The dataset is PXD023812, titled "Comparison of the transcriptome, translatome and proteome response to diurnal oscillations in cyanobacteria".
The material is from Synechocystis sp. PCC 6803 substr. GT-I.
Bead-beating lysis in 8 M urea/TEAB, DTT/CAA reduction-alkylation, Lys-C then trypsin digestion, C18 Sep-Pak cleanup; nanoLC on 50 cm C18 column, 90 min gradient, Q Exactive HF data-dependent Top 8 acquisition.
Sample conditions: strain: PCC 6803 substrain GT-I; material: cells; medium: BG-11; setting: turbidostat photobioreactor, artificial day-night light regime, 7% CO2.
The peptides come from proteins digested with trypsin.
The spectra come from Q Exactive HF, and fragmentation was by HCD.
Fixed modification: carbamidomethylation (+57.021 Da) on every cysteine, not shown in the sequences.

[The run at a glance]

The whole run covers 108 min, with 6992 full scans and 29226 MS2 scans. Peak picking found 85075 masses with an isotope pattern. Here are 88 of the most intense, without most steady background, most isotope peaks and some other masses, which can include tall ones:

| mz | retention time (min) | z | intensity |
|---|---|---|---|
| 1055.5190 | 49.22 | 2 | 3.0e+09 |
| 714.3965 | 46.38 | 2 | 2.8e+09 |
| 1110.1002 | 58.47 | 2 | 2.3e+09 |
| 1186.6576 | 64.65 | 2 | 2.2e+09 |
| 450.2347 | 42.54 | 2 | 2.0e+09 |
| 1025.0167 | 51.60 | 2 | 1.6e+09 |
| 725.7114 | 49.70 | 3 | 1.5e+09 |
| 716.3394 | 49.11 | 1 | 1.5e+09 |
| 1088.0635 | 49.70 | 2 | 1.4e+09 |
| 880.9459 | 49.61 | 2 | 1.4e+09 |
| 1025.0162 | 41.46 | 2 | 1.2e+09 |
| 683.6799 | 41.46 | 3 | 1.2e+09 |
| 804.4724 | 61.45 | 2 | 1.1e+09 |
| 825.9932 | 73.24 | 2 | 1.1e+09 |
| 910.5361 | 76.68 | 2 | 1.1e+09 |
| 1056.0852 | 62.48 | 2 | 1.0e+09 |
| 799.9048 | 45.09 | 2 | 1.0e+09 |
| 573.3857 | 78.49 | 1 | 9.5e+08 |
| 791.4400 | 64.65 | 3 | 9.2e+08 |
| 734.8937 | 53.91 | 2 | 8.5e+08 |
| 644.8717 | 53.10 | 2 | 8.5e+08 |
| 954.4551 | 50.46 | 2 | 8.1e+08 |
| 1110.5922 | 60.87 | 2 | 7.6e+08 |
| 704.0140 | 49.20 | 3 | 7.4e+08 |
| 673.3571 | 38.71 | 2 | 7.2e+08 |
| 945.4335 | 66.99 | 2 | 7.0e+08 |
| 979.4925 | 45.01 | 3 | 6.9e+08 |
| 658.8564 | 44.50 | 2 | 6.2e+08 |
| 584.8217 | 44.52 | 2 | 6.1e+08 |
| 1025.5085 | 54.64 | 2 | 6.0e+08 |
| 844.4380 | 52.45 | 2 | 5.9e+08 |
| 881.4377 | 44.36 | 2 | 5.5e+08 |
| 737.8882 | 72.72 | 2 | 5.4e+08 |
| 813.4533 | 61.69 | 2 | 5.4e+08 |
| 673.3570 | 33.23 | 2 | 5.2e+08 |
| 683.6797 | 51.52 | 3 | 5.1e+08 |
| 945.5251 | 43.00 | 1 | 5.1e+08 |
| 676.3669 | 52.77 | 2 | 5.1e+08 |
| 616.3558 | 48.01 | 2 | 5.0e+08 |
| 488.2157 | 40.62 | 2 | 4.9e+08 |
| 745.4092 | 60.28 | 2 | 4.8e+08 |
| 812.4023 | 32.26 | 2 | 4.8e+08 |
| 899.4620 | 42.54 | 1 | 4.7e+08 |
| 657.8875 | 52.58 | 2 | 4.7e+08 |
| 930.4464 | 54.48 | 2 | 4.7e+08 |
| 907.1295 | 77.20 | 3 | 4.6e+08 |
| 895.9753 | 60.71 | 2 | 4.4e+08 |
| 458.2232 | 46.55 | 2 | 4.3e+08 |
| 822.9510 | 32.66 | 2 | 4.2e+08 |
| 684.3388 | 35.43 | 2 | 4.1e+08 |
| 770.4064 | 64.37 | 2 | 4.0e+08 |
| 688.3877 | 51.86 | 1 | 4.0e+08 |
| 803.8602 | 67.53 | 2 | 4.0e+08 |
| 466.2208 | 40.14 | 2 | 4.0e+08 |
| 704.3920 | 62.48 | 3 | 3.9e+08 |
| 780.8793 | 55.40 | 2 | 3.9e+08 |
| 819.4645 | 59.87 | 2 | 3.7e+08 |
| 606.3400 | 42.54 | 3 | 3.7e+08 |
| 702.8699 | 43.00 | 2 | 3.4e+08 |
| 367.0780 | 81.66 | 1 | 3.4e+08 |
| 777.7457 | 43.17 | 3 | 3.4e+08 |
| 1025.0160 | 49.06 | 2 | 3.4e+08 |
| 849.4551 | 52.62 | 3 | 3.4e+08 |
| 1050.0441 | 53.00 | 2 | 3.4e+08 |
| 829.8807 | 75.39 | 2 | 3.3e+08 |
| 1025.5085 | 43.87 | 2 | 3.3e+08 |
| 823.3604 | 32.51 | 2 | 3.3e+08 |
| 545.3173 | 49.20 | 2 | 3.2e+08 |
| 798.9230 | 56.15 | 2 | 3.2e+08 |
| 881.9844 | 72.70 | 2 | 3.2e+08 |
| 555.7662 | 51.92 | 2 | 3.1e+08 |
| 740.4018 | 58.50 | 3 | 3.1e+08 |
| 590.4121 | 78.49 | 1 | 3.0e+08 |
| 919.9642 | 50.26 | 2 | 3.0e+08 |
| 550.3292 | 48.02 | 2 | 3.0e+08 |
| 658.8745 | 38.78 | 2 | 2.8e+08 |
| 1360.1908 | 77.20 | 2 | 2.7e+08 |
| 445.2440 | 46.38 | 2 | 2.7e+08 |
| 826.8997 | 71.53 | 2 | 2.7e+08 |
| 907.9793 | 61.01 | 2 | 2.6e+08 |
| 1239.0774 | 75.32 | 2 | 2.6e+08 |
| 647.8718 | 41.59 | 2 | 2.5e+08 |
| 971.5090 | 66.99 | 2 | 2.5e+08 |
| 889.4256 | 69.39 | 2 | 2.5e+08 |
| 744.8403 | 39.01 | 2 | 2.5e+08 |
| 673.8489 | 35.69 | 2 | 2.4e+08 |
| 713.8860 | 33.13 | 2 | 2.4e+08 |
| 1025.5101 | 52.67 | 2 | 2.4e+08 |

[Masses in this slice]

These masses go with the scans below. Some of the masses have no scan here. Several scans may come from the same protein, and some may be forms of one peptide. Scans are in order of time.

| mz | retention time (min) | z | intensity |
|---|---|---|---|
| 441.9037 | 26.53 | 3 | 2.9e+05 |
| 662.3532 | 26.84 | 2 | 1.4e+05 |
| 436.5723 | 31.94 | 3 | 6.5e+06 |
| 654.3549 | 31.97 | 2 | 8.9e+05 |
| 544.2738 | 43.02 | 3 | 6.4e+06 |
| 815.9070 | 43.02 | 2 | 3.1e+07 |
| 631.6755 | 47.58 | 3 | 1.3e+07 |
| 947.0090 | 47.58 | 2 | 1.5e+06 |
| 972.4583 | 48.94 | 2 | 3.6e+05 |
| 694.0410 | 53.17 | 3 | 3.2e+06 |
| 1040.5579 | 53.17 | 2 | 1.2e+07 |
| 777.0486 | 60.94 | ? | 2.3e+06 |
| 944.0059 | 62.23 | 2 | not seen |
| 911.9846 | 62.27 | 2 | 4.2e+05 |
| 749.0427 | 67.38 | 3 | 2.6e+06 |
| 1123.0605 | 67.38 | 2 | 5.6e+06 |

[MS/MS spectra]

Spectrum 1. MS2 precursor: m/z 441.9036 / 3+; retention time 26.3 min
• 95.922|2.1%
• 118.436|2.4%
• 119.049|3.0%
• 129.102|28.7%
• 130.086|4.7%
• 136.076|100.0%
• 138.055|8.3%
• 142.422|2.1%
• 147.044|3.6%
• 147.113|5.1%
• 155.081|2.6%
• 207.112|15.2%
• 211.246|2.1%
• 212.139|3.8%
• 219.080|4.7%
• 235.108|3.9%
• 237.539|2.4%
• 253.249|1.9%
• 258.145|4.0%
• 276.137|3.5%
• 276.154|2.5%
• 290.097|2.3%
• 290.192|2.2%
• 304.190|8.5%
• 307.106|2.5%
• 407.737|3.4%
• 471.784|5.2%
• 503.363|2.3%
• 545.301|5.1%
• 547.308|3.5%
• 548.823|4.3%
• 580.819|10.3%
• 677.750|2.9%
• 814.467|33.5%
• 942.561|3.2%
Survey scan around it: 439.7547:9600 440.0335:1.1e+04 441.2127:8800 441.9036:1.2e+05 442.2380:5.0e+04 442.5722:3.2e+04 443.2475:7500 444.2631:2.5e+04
Plausible peptides:
1. YAM(ox)KPGLSALEK, probability 99%
From: Phycobiliprotein ApcE (apcE, Q55544)
Annotation:
• 95.922|2.1% = ?
• 118.436|2.4% = ?
• 119.049|3.0% = ?
• 129.102|28.7% = y(1)-H2O
• 130.086|4.7% = y(1)-NH3
• 136.076|100.0% = Y immonium
• 138.055|8.3% = ?
• 142.422|2.1% = ?
• 147.044|3.6% = ?
• 147.113|5.1% = y(1)
• 155.081|2.6% = internal-PG
• 207.112|15.2% = a(2)
• 211.246|2.1% = ?
• 212.139|3.8% = ?
• 219.080|4.7% = internal-AM(ox)
• 235.108|3.9% = b(2)
• 237.539|2.4% = ?
• 253.249|1.9% = ?
• 258.145|4.0% = y(2)-H2O
• 276.137|3.5% = internal-M(ox)K
• 276.154|2.5% = y(2)
• 290.097|2.3% = ?
• 290.192|2.2% = ?
• 304.190|8.5% = ?
• 307.106|2.5% = ?
• 407.737|3.4% = y(8)(2+)
• 471.784|5.2% = y(9)(2+)
• 503.363|2.3% = ?
• 545.301|5.1% = y(10)(2+)
• 547.308|3.5% = y(5)
• 548.823|4.3% = y(11)-CH4SO(2+)
• 580.819|10.3% = y(11)(2+)
• 677.750|2.9% = ?
• 814.467|33.5% = y(8)
• 942.561|3.2% = y(9)

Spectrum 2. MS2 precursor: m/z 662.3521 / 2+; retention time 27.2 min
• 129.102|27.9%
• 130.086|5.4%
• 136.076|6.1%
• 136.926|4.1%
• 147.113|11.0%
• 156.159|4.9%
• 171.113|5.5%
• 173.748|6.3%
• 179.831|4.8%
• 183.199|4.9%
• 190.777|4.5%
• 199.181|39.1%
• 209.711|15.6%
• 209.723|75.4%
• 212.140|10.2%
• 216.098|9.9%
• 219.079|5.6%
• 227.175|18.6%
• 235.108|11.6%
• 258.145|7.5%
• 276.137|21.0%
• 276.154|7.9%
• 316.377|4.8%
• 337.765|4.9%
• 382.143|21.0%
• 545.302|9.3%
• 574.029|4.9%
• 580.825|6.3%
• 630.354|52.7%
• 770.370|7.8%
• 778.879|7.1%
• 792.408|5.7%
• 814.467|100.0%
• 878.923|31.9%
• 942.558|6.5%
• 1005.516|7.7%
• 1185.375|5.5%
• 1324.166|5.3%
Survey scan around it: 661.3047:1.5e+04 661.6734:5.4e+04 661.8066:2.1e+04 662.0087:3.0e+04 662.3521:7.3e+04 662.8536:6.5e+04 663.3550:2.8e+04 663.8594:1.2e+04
Same neutral mass as scan 1, in a different charge state. Shared peaks include that scan's b(2), y(1), y(2), y(8), y(9), y(10)(2+) and y(11)(2+).
Plausible peptides:
1. YAM(ox)KPGLSALEK, probability 99%
From: Phycobiliprotein ApcE (apcE, Q55544)
Annotation:
• 129.102|27.9% = y(1)-H2O
• 130.086|5.4% = y(1)-NH3
• 136.076|6.1% = Y immonium
• 136.926|4.1% = ?
• 147.113|11.0% = y(1)
• 156.159|4.9% = ?
• 171.113|5.5% = ?
• 173.748|6.3% = ?
• 179.831|4.8% = ?
• 183.199|4.9% = ?
• 190.777|4.5% = ?
• 199.181|39.1% = ?
• 209.711|15.6% = ?
• 209.723|75.4% = ?
• 212.140|10.2% = ?
• 216.098|9.9% = ?
• 219.079|5.6% = ?
• 227.175|18.6% = ?
• 235.108|11.6% = b(2)
• 258.145|7.5% = y(2)-H2O
• 276.137|21.0% = ?
• 276.154|7.9% = y(2)
• 316.377|4.8% = ?
• 337.765|4.9% = ?
• 382.143|21.0% = b(3)
• 545.302|9.3% = y(10)(2+)
• 574.029|4.9% = ?
• 580.825|6.3% = y(11)(2+)
• 630.354|52.7% = precursor-CH4SO(2+)
• 770.370|7.8% = ?
• 778.879|7.1% = ?
• 792.408|5.7% = ?
• 814.467|100.0% = y(8)
• 878.923|31.9% = ?
• 942.558|6.5% = y(9)
• 1005.516|7.7% = ?
• 1185.375|5.5% = ?
• 1324.166|5.3% = ?

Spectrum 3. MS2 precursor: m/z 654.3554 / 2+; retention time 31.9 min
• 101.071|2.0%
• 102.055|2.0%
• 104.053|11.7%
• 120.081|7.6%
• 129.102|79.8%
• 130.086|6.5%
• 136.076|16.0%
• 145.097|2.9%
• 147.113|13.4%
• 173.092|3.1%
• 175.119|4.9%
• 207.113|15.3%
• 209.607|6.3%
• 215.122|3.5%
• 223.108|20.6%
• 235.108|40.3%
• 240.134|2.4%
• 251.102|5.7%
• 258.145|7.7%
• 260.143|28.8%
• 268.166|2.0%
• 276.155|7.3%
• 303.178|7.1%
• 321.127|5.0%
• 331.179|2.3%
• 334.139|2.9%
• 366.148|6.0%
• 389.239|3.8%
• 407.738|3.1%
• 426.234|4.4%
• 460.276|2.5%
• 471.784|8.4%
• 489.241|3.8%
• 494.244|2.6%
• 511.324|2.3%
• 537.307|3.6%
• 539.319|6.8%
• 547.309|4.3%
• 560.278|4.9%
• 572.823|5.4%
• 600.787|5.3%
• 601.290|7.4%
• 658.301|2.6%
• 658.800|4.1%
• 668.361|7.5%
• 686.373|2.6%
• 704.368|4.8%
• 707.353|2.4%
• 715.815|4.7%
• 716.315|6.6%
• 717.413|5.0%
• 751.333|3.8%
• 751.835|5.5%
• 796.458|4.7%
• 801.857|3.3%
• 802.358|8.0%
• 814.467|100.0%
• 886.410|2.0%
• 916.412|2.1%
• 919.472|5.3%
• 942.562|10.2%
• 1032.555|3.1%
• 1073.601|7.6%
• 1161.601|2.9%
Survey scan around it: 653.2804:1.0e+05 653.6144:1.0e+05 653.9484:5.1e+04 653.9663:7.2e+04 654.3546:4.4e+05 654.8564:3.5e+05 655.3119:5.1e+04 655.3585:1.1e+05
Compared with scan 1, the neutral mass is about 15.99 Da lighter. Recurring here: that scan's b(2), y(1), y(2), y(5), y(8), y(8)(2+), y(9) and y(9)(2+). Moved by the same mass, divided by the ion's charge: that scan's y(10)(2+) to 537.307, y(11)(2+) to 572.823.
Plausible peptides:
1. YAMKPGLSALEK, probability 99%
From: Phycobiliprotein ApcE (apcE, Q55544)
Annotation:
• 101.071|2.0% = ?
• 102.055|2.0% = E immonium
• 104.053|11.7% = M immonium
• 120.081|7.6% = ?
• 129.102|79.8% = y(1)-H2O
• 130.086|6.5% = y(1)-NH3
• 136.076|16.0% = Y immonium
• 145.097|2.9% = ?
• 147.113|13.4% = y(1)
• 173.092|3.1% = ?
• 175.119|4.9% = ?
• 207.113|15.3% = a(2)
• 209.607|6.3% = ?
• 215.122|3.5% = ?
• 223.108|20.6% = ?
• 235.108|40.3% = b(2)
• 240.134|2.4% = ?
• 251.102|5.7% = ?
• 258.145|7.7% = y(2)-H2O
• 260.143|28.8% = internal-MK
• 268.166|2.0% = internal-PGL
• 276.155|7.3% = y(2)
• 303.178|7.1% = ?
• 321.127|5.0% = ?
• 331.179|2.3% = internal-AMK
• 334.139|2.9% = ?
• 366.148|6.0% = b(3)
• 389.239|3.8% = y(3)
• 407.738|3.1% = y(8)(2+)
• 426.234|4.4% = internal-PGLSA
• 460.276|2.5% = y(4)
• 471.784|8.4% = y(9)(2+)
• 489.241|3.8% = ?
• 494.244|2.6% = b(4)
• 511.324|2.3% = ?
• 537.307|3.6% = y(10)(2+)
• 539.319|6.8% = internal-PGLSAL
• 547.309|4.3% = y(5)
• 560.278|4.9% = ?
• 572.823|5.4% = y(11)(2+)
• 600.787|5.3% = ?
• 601.290|7.4% = ?
• 658.301|2.6% = ?
• 658.800|4.1% = ?
• 668.361|7.5% = ?
• 686.373|2.6% = ?
• 704.368|4.8% = ?
• 707.353|2.4% = ?
• 715.815|4.7% = ?
• 716.315|6.6% = ?
• 717.413|5.0% = y(7)
• 751.333|3.8% = ?
• 751.835|5.5% = ?
• 796.458|4.7% = y(8)-H2O
• 801.857|3.3% = ?
• 802.358|8.0% = ?
• 814.467|100.0% = y(8)
• 886.410|2.0% = ?
• 916.412|2.1% = ?
• 919.472|5.3% = b(9)
• 942.562|10.2% = y(9)
• 1032.555|3.1% = b(10)
• 1073.601|7.6% = y(10)
• 1161.601|2.9% = b(11)

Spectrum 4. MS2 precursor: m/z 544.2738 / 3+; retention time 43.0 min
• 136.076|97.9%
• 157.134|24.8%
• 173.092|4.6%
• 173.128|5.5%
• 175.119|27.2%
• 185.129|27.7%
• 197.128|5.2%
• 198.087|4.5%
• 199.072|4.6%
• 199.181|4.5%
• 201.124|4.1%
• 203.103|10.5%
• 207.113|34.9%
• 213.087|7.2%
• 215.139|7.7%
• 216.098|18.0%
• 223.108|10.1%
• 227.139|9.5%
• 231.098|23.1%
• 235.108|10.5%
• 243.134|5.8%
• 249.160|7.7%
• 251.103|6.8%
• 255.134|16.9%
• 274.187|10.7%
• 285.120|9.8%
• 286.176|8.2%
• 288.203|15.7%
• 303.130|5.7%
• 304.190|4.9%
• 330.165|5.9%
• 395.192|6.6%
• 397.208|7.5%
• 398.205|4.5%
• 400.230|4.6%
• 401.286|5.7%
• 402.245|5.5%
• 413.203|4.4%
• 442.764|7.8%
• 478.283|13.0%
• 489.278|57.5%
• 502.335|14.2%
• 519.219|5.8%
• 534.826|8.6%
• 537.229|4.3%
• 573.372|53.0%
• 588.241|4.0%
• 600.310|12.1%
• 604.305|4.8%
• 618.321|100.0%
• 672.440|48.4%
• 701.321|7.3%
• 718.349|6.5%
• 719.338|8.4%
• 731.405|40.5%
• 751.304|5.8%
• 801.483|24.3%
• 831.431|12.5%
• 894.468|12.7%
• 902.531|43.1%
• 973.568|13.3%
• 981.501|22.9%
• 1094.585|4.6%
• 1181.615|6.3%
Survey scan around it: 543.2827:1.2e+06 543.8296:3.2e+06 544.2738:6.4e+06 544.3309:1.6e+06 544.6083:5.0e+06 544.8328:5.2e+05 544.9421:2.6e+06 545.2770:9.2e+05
Plausible peptides:
1. AYSQSISYLESQVR, probability 99%
From: Phycobiliprotein ApcE (apcE, Q55544)
Annotation:
• 136.076|97.9% = Y immonium
• 157.134|24.8% = ?
• 173.092|4.6% = ?
• 173.128|5.5% = internal-SI-CO
• 175.119|27.2% = y(1)
• 185.129|27.7% = ?
• 197.128|5.2% = ?
• 198.087|4.5% = internal-SQ-H2O
• 199.072|4.6% = ?
• 199.181|4.5% = ?
• 201.124|4.1% = internal-SI
• 203.103|10.5% = ?
• 207.113|34.9% = a(2)
• 213.087|7.2% = ?
• 215.139|7.7% = internal-LE-CO
• 216.098|18.0% = internal-SQ
• 223.108|10.1% = internal-YS-CO
• 227.139|9.5% = ?
• 231.098|23.1% = ?
• 235.108|10.5% = b(2)
• 243.134|5.8% = internal-LE
• 249.160|7.7% = ?
• 251.103|6.8% = internal-YS
• 255.134|16.9% = ?
• 274.187|10.7% = y(2)
• 285.120|9.8% = internal-SQS-H2O
• 286.176|8.2% = ?
• 288.203|15.7% = ?
• 303.130|5.7% = internal-SQS
• 304.190|4.9% = ?
• 330.165|5.9% = internal-LES
• 395.192|6.6% = ?
• 397.208|7.5% = ?
• 398.205|4.5% = ?
• 400.230|4.6% = ?
• 401.286|5.7% = ?
• 402.245|5.5% = y(3)
• 413.203|4.4% = ?
• 442.764|7.8% = ?
• 478.283|13.0% = ?
• 489.278|57.5% = y(4)
• 502.335|14.2% = ?
• 519.219|5.8% = b(5)-H2O
• 534.826|8.6% = ?
• 537.229|4.3% = b(5)
• 573.372|53.0% = ?
• 588.241|4.0% = ?
• 600.310|12.1% = y(5)-H2O
• 604.305|4.8% = ?
• 618.321|100.0% = y(5)
• 672.440|48.4% = ?
• 701.321|7.3% = ?
• 718.349|6.5% = ?
• 719.338|8.4% = b(7)-H2O
• 731.405|40.5% = y(6)
• 751.304|5.8% = ?
• 801.483|24.3% = ?
• 831.431|12.5% = ?
• 894.468|12.7% = y(7)
• 902.531|43.1% = ?
• 973.568|13.3% = ?
• 981.501|22.9% = y(8)
• 1094.585|4.6% = y(9)
• 1181.615|6.3% = y(10)
Looks chimeric with: LATEVATILR, 2+, precursor 543.83. Ions: 185.129 -> b(2) | 286.176 -> b(3) | 288.203 -> y(2) | 401.286 -> y(3) | 502.335 -> y(4) | 573.372 -> y(5) | 672.440 -> y(6) | 801.483 -> y(7) | 902.531 -> y(8) | 973.568 -> y(9)

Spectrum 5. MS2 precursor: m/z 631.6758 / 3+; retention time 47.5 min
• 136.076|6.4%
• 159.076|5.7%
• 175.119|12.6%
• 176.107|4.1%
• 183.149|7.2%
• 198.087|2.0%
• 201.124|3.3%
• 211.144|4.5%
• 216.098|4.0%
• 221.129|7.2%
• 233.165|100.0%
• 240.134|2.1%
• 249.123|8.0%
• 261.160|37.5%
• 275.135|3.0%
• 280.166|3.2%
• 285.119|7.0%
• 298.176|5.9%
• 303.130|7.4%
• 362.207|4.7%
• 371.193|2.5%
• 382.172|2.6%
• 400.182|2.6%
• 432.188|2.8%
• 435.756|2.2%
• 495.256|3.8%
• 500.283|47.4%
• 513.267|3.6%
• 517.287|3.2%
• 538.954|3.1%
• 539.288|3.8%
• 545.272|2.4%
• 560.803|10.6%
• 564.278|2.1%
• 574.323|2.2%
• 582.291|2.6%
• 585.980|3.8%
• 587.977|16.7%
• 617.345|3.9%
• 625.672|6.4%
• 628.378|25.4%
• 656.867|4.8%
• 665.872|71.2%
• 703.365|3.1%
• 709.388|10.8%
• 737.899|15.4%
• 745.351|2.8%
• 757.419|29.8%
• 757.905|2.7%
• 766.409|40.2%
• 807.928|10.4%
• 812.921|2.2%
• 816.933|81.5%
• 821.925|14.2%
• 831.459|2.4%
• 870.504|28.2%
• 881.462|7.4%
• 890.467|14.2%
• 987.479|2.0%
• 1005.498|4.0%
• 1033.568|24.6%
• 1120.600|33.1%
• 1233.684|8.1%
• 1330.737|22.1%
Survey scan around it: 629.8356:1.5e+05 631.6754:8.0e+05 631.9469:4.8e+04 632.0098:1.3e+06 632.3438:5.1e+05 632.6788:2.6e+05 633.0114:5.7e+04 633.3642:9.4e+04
Plausible peptides:
1. IFTGGSPLSYLEKPVER, probability 99%
From: Phycobiliprotein ApcE (apcE, Q55544)
Annotation:
• 136.076|6.4% = Y immonium
• 159.076|5.7% = internal-TG
• 175.119|12.6% = y(1)
• 176.107|4.1% = ?
• 183.149|7.2% = internal-PL-CO
• 198.087|2.0% = internal-TGG-H2O
• 201.124|3.3% = internal-LS
• 211.144|4.5% = internal-PL
• 216.098|4.0% = internal-TGG
• 221.129|7.2% = internal-FT-CO
• 233.165|100.0% = a(2)
• 240.134|2.1% = ?
• 249.123|8.0% = internal-FT
• 261.160|37.5% = b(2)
• 275.135|3.0% = ?
• 280.166|3.2% = internal-SPL-H2O
• 285.119|7.0% = ?
• 298.176|5.9% = internal-SPL
• 303.130|7.4% = internal-TGGS
• 362.207|4.7% = b(3)
• 371.193|2.5% = ?
• 382.172|2.6% = ?
• 400.182|2.6% = ?
• 432.188|2.8% = ?
• 435.756|2.2% = y(7)(2+)
• 495.256|3.8% = ?
• 500.283|47.4% = y(4)
• 513.267|3.6% = ?
• 517.287|3.2% = y(8)(2+)
• 538.954|3.1% = ?
• 539.288|3.8% = ?
• 545.272|2.4% = b(6)-H2O
• 560.803|10.6% = y(9)(2+)
• 564.278|2.1% = ?
• 574.323|2.2% = internal-PLSYL
• 582.291|2.6% = ?
• 585.980|3.8% = ?
• 587.977|16.7% = ?
• 617.345|3.9% = y(10)(2+)
• 625.672|6.4% = precursor-H2O(3+)
• 628.378|25.4% = y(5)
• 656.867|4.8% = y(11)-H2O(2+)
• 665.872|71.2% = y(11)(2+)
• 703.365|3.1% = internal-PLSYLE
• 709.388|10.8% = y(12)(2+)
• 737.899|15.4% = y(13)(2+)
• 745.351|2.8% = ?
• 757.419|29.8% = y(6)
• 757.905|2.7% = ?
• 766.409|40.2% = y(14)(2+)
• 807.928|10.4% = y(15)-H2O(2+)
• 812.921|2.2% = ?
• 816.933|81.5% = y(15)(2+)
• 821.925|14.2% = ?
• 831.459|2.4% = ?
• 870.504|28.2% = y(7)
• 881.462|7.4% = y(16)-H2O(2+)
• 890.467|14.2% = y(16)(2+)
• 987.479|2.0% = ?
• 1005.498|4.0% = b(10)-H2O
• 1033.568|24.6% = y(8)
• 1120.600|33.1% = y(9)
• 1233.684|8.1% = y(10)
• 1330.737|22.1% = y(11)

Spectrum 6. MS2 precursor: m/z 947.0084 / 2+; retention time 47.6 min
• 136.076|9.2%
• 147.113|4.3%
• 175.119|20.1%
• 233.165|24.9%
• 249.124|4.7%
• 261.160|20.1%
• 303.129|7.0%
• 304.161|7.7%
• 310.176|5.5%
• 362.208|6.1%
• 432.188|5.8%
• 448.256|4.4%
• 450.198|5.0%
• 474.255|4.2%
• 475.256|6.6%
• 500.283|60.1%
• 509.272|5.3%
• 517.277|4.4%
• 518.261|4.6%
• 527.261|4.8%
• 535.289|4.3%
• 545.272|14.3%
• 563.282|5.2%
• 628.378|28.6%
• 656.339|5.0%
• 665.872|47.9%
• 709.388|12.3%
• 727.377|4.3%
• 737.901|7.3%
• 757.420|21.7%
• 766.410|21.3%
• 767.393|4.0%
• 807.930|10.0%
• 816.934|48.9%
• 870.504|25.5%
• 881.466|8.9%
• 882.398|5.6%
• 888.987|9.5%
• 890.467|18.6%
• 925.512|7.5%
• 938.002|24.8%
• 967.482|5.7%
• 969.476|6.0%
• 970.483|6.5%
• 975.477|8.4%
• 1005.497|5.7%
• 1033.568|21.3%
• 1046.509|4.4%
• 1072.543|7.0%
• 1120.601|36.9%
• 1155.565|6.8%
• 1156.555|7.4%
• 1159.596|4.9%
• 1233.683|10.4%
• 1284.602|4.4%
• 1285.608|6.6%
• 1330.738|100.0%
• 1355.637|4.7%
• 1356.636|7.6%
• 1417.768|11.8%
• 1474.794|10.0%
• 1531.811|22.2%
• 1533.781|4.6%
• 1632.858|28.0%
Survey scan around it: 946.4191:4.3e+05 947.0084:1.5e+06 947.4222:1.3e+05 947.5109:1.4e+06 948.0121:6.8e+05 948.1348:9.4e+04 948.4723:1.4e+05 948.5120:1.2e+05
Same neutral mass as scan 5, in a different charge state and at about the same time. Shared peaks include that scan's y(10), y(11), y(11)(2+), y(12)(2+), y(13)(2+), y(14)(2+), y(15)(2+) and y(16)(2+).
Plausible peptides:
1. IFTGGSPLSYLEKPVER, probability 99%
From: Phycobiliprotein ApcE (apcE, Q55544)
Annotation:
• 136.076|9.2% = Y immonium
• 147.113|4.3% = ?
• 175.119|20.1% = y(1)
• 233.165|24.9% = a(2)
• 249.124|4.7% = internal-FT
• 261.160|20.1% = b(2)
• 303.129|7.0% = internal-TGGS
• 304.161|7.7% = y(2)
• 310.176|5.5% = ?
• 362.208|6.1% = b(3)
• 432.188|5.8% = ?
• 448.256|4.4% = ?
• 450.198|5.0% = ?
• 474.255|4.2% = ?
• 475.256|6.6% = ?
• 500.283|60.1% = y(4)
• 509.272|5.3% = ?
• 517.277|4.4% = ?
• 518.261|4.6% = ?
• 527.261|4.8% = ?
• 535.289|4.3% = a(6)
• 545.272|14.3% = b(6)-H2O
• 563.282|5.2% = b(6)
• 628.378|28.6% = y(5)
• 656.339|5.0% = ?
• 665.872|47.9% = y(11)(2+)
• 709.388|12.3% = y(12)(2+)
• 727.377|4.3% = ?
• 737.901|7.3% = y(13)(2+)
• 757.420|21.7% = y(6)
• 766.410|21.3% = y(14)(2+)
• 767.393|4.0% = ?
• 807.930|10.0% = y(15)-H2O(2+)
• 816.934|48.9% = y(15)(2+)
• 870.504|25.5% = y(7)
• 881.466|8.9% = y(16)-H2O(2+)
• 882.398|5.6% = ?
• 888.987|9.5% = ?
• 890.467|18.6% = y(16)(2+)
• 925.512|7.5% = ?
• 938.002|24.8% = precursor-H2O(2+)
• 967.482|5.7% = ?
• 969.476|6.0% = ?
• 970.483|6.5% = ?
• 975.477|8.4% = ?
• 1005.497|5.7% = b(10)-H2O
• 1033.568|21.3% = y(8)
• 1046.509|4.4% = ?
• 1072.543|7.0% = ?
• 1120.601|36.9% = y(9)
• 1155.565|6.8% = ?
• 1156.555|7.4% = ?
• 1159.596|4.9% = ?
• 1233.683|10.4% = y(10)
• 1284.602|4.4% = ?
• 1285.608|6.6% = ?
• 1330.738|100.0% = y(11)
• 1355.637|4.7% = ?
• 1356.636|7.6% = ?
• 1417.768|11.8% = y(12)
• 1474.794|10.0% = y(13)
• 1531.811|22.2% = y(14)
• 1533.781|4.6% = ?
• 1632.858|28.0% = y(15)

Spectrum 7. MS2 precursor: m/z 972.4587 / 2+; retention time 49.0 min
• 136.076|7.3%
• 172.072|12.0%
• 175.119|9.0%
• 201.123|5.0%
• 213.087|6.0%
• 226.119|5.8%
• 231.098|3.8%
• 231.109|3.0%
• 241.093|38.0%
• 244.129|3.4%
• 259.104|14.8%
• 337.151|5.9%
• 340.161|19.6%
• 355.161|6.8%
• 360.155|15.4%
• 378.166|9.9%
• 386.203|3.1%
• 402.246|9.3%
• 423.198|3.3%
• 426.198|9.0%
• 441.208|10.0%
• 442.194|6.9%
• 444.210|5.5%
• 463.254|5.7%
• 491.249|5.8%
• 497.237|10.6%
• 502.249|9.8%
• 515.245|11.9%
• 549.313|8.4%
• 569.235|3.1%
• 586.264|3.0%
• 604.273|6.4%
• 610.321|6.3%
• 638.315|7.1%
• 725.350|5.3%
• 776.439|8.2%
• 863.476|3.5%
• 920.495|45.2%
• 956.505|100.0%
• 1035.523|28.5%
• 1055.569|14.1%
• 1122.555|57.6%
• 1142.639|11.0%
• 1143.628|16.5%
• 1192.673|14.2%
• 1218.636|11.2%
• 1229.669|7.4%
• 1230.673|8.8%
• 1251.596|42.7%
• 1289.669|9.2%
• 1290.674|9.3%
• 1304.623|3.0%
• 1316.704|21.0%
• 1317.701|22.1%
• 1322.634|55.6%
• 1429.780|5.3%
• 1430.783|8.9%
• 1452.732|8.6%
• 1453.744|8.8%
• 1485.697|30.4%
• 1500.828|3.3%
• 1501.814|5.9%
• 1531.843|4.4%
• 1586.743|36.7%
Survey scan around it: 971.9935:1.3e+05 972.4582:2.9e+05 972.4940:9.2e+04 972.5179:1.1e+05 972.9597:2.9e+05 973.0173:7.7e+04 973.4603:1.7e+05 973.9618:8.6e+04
Plausible peptides:
1. NGSVTYAESN(deam)GSGGLFGGLR, probability 99%
From: Phycobiliprotein ApcE (apcE, Q55544)
Annotation:
• 136.076|7.3% = Y immonium
• 172.072|12.0% = b(2)
• 175.119|9.0% = y(1)
• 201.123|5.0% = internal-VT
• 213.087|6.0% = ?
• 226.119|5.8% = internal-GSV-H2O
• 231.098|3.8% = ?
• 231.109|3.0% = a(3)
• 241.093|38.0% = b(3)-H2O
• 244.129|3.4% = internal-GSV
• 259.104|14.8% = b(3)
• 337.151|5.9% = ?
• 340.161|19.6% = b(4)-H2O
• 355.161|6.8% = ?
• 360.155|15.4% = ?
• 378.166|9.9% = ?
• 386.203|3.1% = ?
• 402.246|9.3% = y(4)
• 423.198|3.3% = ?
• 426.198|9.0% = ?
• 441.208|10.0% = b(5)-H2O
• 442.194|6.9% = b(5)-NH3
• 444.210|5.5% = ?
• 463.254|5.7% = ?
• 491.249|5.8% = ?
• 497.237|10.6% = ?
• 502.249|9.8% = ?
• 515.245|11.9% = ?
• 549.313|8.4% = y(5)
• 569.235|3.1% = ?
• 586.264|3.0% = ?
• 604.273|6.4% = b(6)-H2O
• 610.321|6.3% = ?
• 638.315|7.1% = ?
• 725.350|5.3% = ?
• 776.439|8.2% = y(8)
• 863.476|3.5% = y(9)
• 920.495|45.2% = y(10)
• 956.505|100.0% = ?
• 1035.523|28.5% = y(11)
• 1055.569|14.1% = ?
• 1122.555|57.6% = y(12)
• 1142.639|11.0% = ?
• 1143.628|16.5% = ?
• 1192.673|14.2% = ?
• 1218.636|11.2% = ?
• 1229.669|7.4% = ?
• 1230.673|8.8% = ?
• 1251.596|42.7% = y(13)
• 1289.669|9.2% = ?
• 1290.674|9.3% = ?
• 1304.623|3.0% = y(14)-H2O
• 1316.704|21.0% = ?
• 1317.701|22.1% = ?
• 1322.634|55.6% = y(14)
• 1429.780|5.3% = ?
• 1430.783|8.9% = ?
• 1452.732|8.6% = ?
• 1453.744|8.8% = ?
• 1485.697|30.4% = y(15)
• 1500.828|3.3% = ?
• 1501.814|5.9% = ?
• 1531.843|4.4% = ?
• 1586.743|36.7% = y(16)

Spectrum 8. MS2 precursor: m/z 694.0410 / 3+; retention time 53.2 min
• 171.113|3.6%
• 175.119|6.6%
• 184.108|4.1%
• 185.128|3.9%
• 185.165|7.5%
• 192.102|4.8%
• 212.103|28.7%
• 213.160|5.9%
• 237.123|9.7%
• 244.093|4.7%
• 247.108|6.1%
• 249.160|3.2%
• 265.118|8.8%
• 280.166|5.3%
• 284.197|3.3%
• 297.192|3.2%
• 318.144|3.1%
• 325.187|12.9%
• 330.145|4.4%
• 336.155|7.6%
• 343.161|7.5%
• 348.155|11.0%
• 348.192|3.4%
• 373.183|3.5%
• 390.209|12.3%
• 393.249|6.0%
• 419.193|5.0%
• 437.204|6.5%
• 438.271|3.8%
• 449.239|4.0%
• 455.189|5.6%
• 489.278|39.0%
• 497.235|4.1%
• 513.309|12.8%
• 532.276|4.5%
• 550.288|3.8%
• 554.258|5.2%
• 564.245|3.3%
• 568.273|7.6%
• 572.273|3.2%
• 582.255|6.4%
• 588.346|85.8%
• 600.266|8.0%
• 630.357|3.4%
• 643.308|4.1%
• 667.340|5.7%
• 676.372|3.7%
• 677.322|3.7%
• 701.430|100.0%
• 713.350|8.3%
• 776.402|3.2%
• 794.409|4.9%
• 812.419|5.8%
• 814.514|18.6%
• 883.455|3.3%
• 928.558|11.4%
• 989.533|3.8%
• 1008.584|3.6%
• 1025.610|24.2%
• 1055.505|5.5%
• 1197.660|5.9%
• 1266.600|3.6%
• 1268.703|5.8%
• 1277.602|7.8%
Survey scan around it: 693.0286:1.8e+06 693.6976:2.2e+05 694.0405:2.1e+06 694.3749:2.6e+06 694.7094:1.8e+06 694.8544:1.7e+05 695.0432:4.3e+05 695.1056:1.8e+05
Plausible peptides:
1. YTTYAIVAGDPNIIVVNTR, probability 95%
From: Phycobiliprotein ApcE (apcE, Q55544)
Annotation:
• 171.113|3.6% = internal-VA
• 175.119|6.6% = y(1)
• 184.108|4.1% = internal-PN-CO
• 185.128|3.9% = internal-AI
• 185.165|7.5% = internal-IV-CO
• 192.102|4.8% = ?
• 212.103|28.7% = internal-PN
• 213.160|5.9% = internal-IV
• 237.123|9.7% = a(2)
• 244.093|4.7% = internal-AGD
• 247.108|6.1% = b(2)-H2O
• 249.160|3.2% = ?
• 265.118|8.8% = b(2)
• 280.166|5.3% = ?
• 284.197|3.3% = internal-AIV
• 297.192|3.2% = ?
• 318.144|3.1% = internal-TYA-H2O
• 325.187|12.9% = internal-PNI
• 330.145|4.4% = ?
• 336.155|7.6% = internal-TYA
• 343.161|7.5% = internal-VAGD
• 348.155|11.0% = b(3)-H2O
• 348.192|3.4% = internal-YAI
• 373.183|3.5% = y(3)-NH3
• 390.209|12.3% = y(3)
• 393.249|6.0% = ?
• 419.193|5.0% = ?
• 437.204|6.5% = internal-TTYA
• 438.271|3.8% = internal-PNII
• 449.239|4.0% = internal-TYAI
• 455.189|5.6% = ?
• 489.278|39.0% = y(4)
• 497.235|4.1% = ?
• 513.309|12.8% = y(9)(2+)
• 532.276|4.5% = ?
• 550.288|3.8% = ?
• 554.258|5.2% = ?
• 564.245|3.3% = ?
• 568.273|7.6% = ?
• 572.273|3.2% = a(5)
• 582.255|6.4% = b(5)-H2O
• 588.346|85.8% = y(5)
• 600.266|8.0% = b(5)
• 630.357|3.4% = ?
• 643.308|4.1% = ?
• 667.340|5.7% = ?
• 676.372|3.7% = ?
• 677.322|3.7% = ?
• 701.430|100.0% = y(6)
• 713.350|8.3% = b(6)
• 776.402|3.2% = ?
• 794.409|4.9% = b(7)-H2O
• 812.419|5.8% = b(7)
• 814.514|18.6% = y(7)
• 883.455|3.3% = b(8)
• 928.558|11.4% = y(8)
• 989.533|3.8% = ?
• 1008.584|3.6% = y(9)-NH3
• 1025.610|24.2% = y(9)
• 1055.505|5.5% = b(10)
• 1197.660|5.9% = y(11)
• 1266.600|3.6% = b(12)
• 1268.703|5.8% = y(12)
• 1277.602|7.8% = ?

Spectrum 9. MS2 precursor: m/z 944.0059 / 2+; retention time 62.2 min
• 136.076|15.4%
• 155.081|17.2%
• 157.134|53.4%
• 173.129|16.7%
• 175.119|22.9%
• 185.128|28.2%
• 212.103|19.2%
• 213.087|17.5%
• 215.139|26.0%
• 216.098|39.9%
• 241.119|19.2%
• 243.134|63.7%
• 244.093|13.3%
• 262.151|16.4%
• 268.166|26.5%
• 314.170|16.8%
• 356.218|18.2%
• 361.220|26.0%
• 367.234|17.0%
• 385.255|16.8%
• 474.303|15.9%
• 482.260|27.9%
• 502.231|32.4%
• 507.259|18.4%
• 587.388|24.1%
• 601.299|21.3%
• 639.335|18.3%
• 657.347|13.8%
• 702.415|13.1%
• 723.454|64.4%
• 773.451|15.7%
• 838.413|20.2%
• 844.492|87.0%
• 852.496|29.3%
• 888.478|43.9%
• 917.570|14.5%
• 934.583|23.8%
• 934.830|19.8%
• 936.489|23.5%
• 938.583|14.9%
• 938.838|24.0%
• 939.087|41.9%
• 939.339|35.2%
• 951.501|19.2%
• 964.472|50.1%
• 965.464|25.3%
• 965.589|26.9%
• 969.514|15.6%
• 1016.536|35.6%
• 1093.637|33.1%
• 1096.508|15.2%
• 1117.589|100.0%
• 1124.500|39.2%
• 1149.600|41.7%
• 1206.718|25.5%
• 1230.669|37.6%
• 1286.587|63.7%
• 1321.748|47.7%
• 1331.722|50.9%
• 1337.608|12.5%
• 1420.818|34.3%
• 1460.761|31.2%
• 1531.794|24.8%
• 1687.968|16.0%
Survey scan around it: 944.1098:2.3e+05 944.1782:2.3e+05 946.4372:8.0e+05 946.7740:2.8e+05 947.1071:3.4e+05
Plausible peptides:
1. LEIAETLTQN(deam)ADLIVSR, probability 99%
From: Phycobiliprotein ApcE (apcE, Q55544)
Annotation:
• 136.076|15.4% = ?
• 155.081|17.2% = ?
• 157.134|53.4% = ?
• 173.129|16.7% = ?
• 175.119|22.9% = y(1)
• 185.128|28.2% = ?
• 212.103|19.2% = ?
• 213.087|17.5% = ?
• 215.139|26.0% = a(2)
• 216.098|39.9% = ?
• 241.119|19.2% = ?
• 243.134|63.7% = b(2)
• 244.093|13.3% = ?
• 262.151|16.4% = y(2)
• 268.166|26.5% = ?
• 314.170|16.8% = internal-EIA
• 356.218|18.2% = b(3)
• 361.220|26.0% = y(3)
• 367.234|17.0% = ?
• 385.255|16.8% = ?
• 474.303|15.9% = y(4)
• 482.260|27.9% = ?
• 502.231|32.4% = ?
• 507.259|18.4% = ?
• 587.388|24.1% = y(5)
• 601.299|21.3% = ?
• 639.335|18.3% = b(6)-H2O
• 657.347|13.8% = b(6)
• 702.415|13.1% = y(6)
• 723.454|64.4% = ?
• 773.451|15.7% = y(7)
• 838.413|20.2% = ?
• 844.492|87.0% = ?
• 852.496|29.3% = ?
• 888.478|43.9% = y(8)
• 917.570|14.5% = ?
• 934.583|23.8% = ?
• 934.830|19.8% = ?
• 936.489|23.5% = ?
• 938.583|14.9% = ?
• 938.838|24.0% = ?
• 939.087|41.9% = ?
• 939.339|35.2% = ?
• 951.501|19.2% = ?
• 964.472|50.1% = ?
• 965.464|25.3% = ?
• 965.589|26.9% = ?
• 969.514|15.6% = ?
• 1016.536|35.6% = y(9)
• 1093.637|33.1% = ?
• 1096.508|15.2% = ?
• 1117.589|100.0% = y(10)
• 1124.500|39.2% = ?
• 1149.600|41.7% = ?
• 1206.718|25.5% = ?
• 1230.669|37.6% = y(11)
• 1286.587|63.7% = ?
• 1321.748|47.7% = ?
• 1331.722|50.9% = y(12)
• 1337.608|12.5% = ?
• 1420.818|34.3% = ?
• 1460.761|31.2% = y(13)
• 1531.794|24.8% = y(14)
• 1687.968|16.0% = ?

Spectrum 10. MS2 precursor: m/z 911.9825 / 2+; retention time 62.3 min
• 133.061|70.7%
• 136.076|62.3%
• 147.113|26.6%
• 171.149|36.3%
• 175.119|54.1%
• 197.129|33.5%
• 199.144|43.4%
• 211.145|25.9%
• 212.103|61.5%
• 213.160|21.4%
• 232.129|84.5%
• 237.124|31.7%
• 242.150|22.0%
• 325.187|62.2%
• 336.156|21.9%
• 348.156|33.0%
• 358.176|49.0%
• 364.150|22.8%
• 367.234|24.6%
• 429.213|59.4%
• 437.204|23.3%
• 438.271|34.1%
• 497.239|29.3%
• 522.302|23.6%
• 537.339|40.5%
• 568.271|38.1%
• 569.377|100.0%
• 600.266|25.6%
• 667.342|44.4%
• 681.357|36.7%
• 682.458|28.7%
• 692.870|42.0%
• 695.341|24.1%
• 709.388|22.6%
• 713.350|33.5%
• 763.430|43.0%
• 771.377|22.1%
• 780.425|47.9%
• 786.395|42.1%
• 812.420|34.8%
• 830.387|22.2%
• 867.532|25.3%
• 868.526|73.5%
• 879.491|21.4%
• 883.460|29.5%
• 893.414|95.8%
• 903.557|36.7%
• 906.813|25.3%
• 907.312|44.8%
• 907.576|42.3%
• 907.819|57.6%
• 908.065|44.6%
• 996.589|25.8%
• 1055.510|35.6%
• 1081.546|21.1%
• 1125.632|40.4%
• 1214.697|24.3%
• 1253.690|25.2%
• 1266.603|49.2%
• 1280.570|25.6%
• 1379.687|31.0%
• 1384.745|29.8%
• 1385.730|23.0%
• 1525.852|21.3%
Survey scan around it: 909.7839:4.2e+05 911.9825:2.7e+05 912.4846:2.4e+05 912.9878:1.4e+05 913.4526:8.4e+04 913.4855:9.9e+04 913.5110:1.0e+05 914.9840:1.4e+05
Compared with scan 8, this peptide measures about 257.15 Da lighter. Shared peaks include that scan's b(5), b(6), b(7), b(8), b(10) and b(12). Moved by the same mass: scan 8's y(3) to 133.061 (y(1) here), y(4) to 232.129 (y(2) here).
Plausible peptides:
1. YTTYAIVAGDPNIIVVN, probability 98%
From: Phycobiliprotein ApcE (apcE, Q55544)
Annotation:
• 133.061|70.7% = y(1)
• 136.076|62.3% = Y immonium
• 147.113|26.6% = ?
• 171.149|36.3% = ?
• 175.119|54.1% = ?
• 197.129|33.5% = ?
• 199.144|43.4% = ?
• 211.145|25.9% = ?
• 212.103|61.5% = ?
• 213.160|21.4% = ?
• 232.129|84.5% = y(2)
• 237.124|31.7% = a(2)
• 242.150|22.0% = ?
• 325.187|62.2% = internal-PNI
• 336.156|21.9% = internal-TYA
• 348.156|33.0% = b(3)-H2O
• 358.176|49.0% = ?
• 364.150|22.8% = ?
• 367.234|24.6% = ?
• 429.213|59.4% = ?
• 437.204|23.3% = internal-TTYA
• 438.271|34.1% = internal-PNII
• 497.239|29.3% = ?
• 522.302|23.6% = ?
• 537.339|40.5% = internal-PNIIV
• 568.271|38.1% = ?
• 569.377|100.0% = ?
• 600.266|25.6% = b(5)
• 667.342|44.4% = ?
• 681.357|36.7% = ?
• 682.458|28.7% = ?
• 692.870|42.0% = ?
• 695.341|24.1% = b(6)-H2O
• 709.388|22.6% = ?
• 713.350|33.5% = b(6)
• 763.430|43.0% = ?
• 771.377|22.1% = ?
• 780.425|47.9% = ?
• 786.395|42.1% = ?
• 812.420|34.8% = b(7)
• 830.387|22.2% = ?
• 867.532|25.3% = ?
• 868.526|73.5% = ?
• 879.491|21.4% = ?
• 883.460|29.5% = b(8)
• 893.414|95.8% = ?
• 903.557|36.7% = ?
• 906.813|25.3% = ?
• 907.312|44.8% = ?
• 907.576|42.3% = ?
• 907.819|57.6% = ?
• 908.065|44.6% = ?
• 996.589|25.8% = ?
• 1055.510|35.6% = b(10)
• 1081.546|21.1% = ?
• 1125.632|40.4% = ?
• 1214.697|24.3% = ?
• 1253.690|25.2% = ?
• 1266.603|49.2% = b(12)
• 1280.570|25.6% = ?
• 1379.687|31.0% = b(13)
• 1384.745|29.8% = ?
• 1385.730|23.0% = ?
• 1525.852|21.3% = ?

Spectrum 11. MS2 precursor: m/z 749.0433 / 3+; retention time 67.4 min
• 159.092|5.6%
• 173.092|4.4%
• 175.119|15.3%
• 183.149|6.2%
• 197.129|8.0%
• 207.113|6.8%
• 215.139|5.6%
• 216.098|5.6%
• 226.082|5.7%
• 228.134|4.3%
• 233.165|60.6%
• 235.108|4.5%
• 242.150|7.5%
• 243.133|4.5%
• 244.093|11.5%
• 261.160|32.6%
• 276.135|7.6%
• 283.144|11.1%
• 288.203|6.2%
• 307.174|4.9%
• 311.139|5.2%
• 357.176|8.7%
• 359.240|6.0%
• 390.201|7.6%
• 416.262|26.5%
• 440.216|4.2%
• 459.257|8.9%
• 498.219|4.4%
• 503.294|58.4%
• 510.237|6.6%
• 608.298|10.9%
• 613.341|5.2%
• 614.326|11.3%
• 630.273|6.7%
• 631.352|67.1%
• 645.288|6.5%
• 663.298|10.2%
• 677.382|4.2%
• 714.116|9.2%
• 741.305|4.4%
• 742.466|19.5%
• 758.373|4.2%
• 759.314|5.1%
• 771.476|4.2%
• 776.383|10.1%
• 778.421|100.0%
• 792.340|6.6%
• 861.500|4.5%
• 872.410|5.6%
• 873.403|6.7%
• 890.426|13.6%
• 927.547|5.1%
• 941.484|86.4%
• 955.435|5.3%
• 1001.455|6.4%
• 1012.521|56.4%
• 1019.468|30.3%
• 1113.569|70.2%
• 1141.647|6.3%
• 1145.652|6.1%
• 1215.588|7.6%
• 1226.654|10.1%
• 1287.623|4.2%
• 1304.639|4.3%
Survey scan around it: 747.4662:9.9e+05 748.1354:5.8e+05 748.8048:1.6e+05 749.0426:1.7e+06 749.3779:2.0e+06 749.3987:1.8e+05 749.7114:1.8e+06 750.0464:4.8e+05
Plausible peptides:
1. FLEGSELNELTAYFQSGALR, probability 99%
From: Phycobiliprotein ApcE (apcE, Q55544)
Annotation:
• 159.092|5.6% = ?
• 173.092|4.4% = internal-TA
• 175.119|15.3% = y(1)
• 183.149|6.2% = ?
• 197.129|8.0% = internal-LT-H2O
• 207.113|6.8% = internal-AY-CO
• 215.139|5.6% = internal-LT
• 216.098|5.6% = internal-QS
• 226.082|5.7% = internal-NE-H2O
• 228.134|4.3% = internal-LN
• 233.165|60.6% = a(2)
• 235.108|4.5% = internal-AY
• 242.150|7.5% = internal-GAL
• 243.133|4.5% = internal-LE
• 244.093|11.5% = internal-NE
• 261.160|32.6% = b(2)
• 276.135|7.6% = internal-FQ
• 283.144|11.1% = internal-YF-CO
• 288.203|6.2% = y(2)
• 307.174|4.9% = y(6)-H2O(2+)
• 311.139|5.2% = internal-YF
• 357.176|8.7% = internal-ELN
• 359.240|6.0% = y(3)
• 390.201|7.6% = b(3)
• 416.262|26.5% = y(4)
• 440.216|4.2% = ?
• 459.257|8.9% = ?
• 498.219|4.4% = ?
• 503.294|58.4% = y(5)
• 510.237|6.6% = internal-AYFQ
• 608.298|10.9% = ?
• 613.341|5.2% = y(6)-H2O
• 614.326|11.3% = y(6)-NH3
• 630.273|6.7% = ?
• 631.352|67.1% = y(6)
• 645.288|6.5% = b(6)-H2O
• 663.298|10.2% = b(6)
• 677.382|4.2% = ?
• 714.116|9.2% = ?
• 741.305|4.4% = ?
• 742.466|19.5% = ?
• 758.373|4.2% = b(7)-H2O
• 759.314|5.1% = ?
• 771.476|4.2% = ?
• 776.383|10.1% = b(7)
• 778.421|100.0% = y(7)
• 792.340|6.6% = ?
• 861.500|4.5% = ?
• 872.410|5.6% = b(8)-H2O
• 873.403|6.7% = b(8)-NH3
• 890.426|13.6% = b(8)
• 927.547|5.1% = ?
• 941.484|86.4% = y(8)
• 955.435|5.3% = ?
• 1001.455|6.4% = b(9)-H2O
• 1012.521|56.4% = y(9)
• 1019.468|30.3% = b(9)
• 1113.569|70.2% = y(10)
• 1141.647|6.3% = ?
• 1145.652|6.1% = ?
• 1215.588|7.6% = b(11)-H2O
• 1226.654|10.1% = y(11)
• 1287.623|4.2% = ?
• 1304.639|4.3% = b(12)

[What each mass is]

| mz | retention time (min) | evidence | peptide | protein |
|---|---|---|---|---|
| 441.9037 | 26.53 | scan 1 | YAM(ox)KPGLSALEK | apcE |
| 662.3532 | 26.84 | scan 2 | YAM(ox)KPGLSALEK | apcE |
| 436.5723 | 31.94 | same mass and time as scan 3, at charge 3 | YAMKPGLSALEK | apcE |
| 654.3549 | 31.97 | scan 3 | YAMKPGLSALEK | apcE |
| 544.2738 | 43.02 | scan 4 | AYSQSISYLESQVR | apcE |
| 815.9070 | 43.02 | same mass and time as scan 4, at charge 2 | AYSQSISYLESQVR | apcE |
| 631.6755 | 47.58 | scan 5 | IFTGGSPLSYLEKPVER | apcE |
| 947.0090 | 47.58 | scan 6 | IFTGGSPLSYLEKPVER | apcE |
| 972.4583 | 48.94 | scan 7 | NGSVTYAESN(deam)GSGGLFGGLR | apcE |
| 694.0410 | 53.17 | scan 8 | YTTYAIVAGDPNIIVVNTR | apcE |
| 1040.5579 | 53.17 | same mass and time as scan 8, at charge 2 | YTTYAIVAGDPNIIVVNTR | apcE |
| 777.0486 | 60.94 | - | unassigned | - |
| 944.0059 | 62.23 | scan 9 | LEIAETLTQN(deam)ADLIVSR | apcE |
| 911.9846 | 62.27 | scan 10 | YTTYAIVAGDPNIIVVN | apcE |
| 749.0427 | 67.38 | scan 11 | FLEGSELNELTAYFQSGALR | apcE |
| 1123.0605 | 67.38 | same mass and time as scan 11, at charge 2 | FLEGSELNELTAYFQSGALR | apcE |

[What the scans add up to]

- Scans 1, 2, 3, 4, 5, 6, 7, 8, 9, 10 and 11: 8 peptides of Phycobiliprotein ApcE (apcE, Q55544). These scans cover residues 34-70, 75-91, 104-123, 162-180, 267-278 and 297-310 of its 896 residues.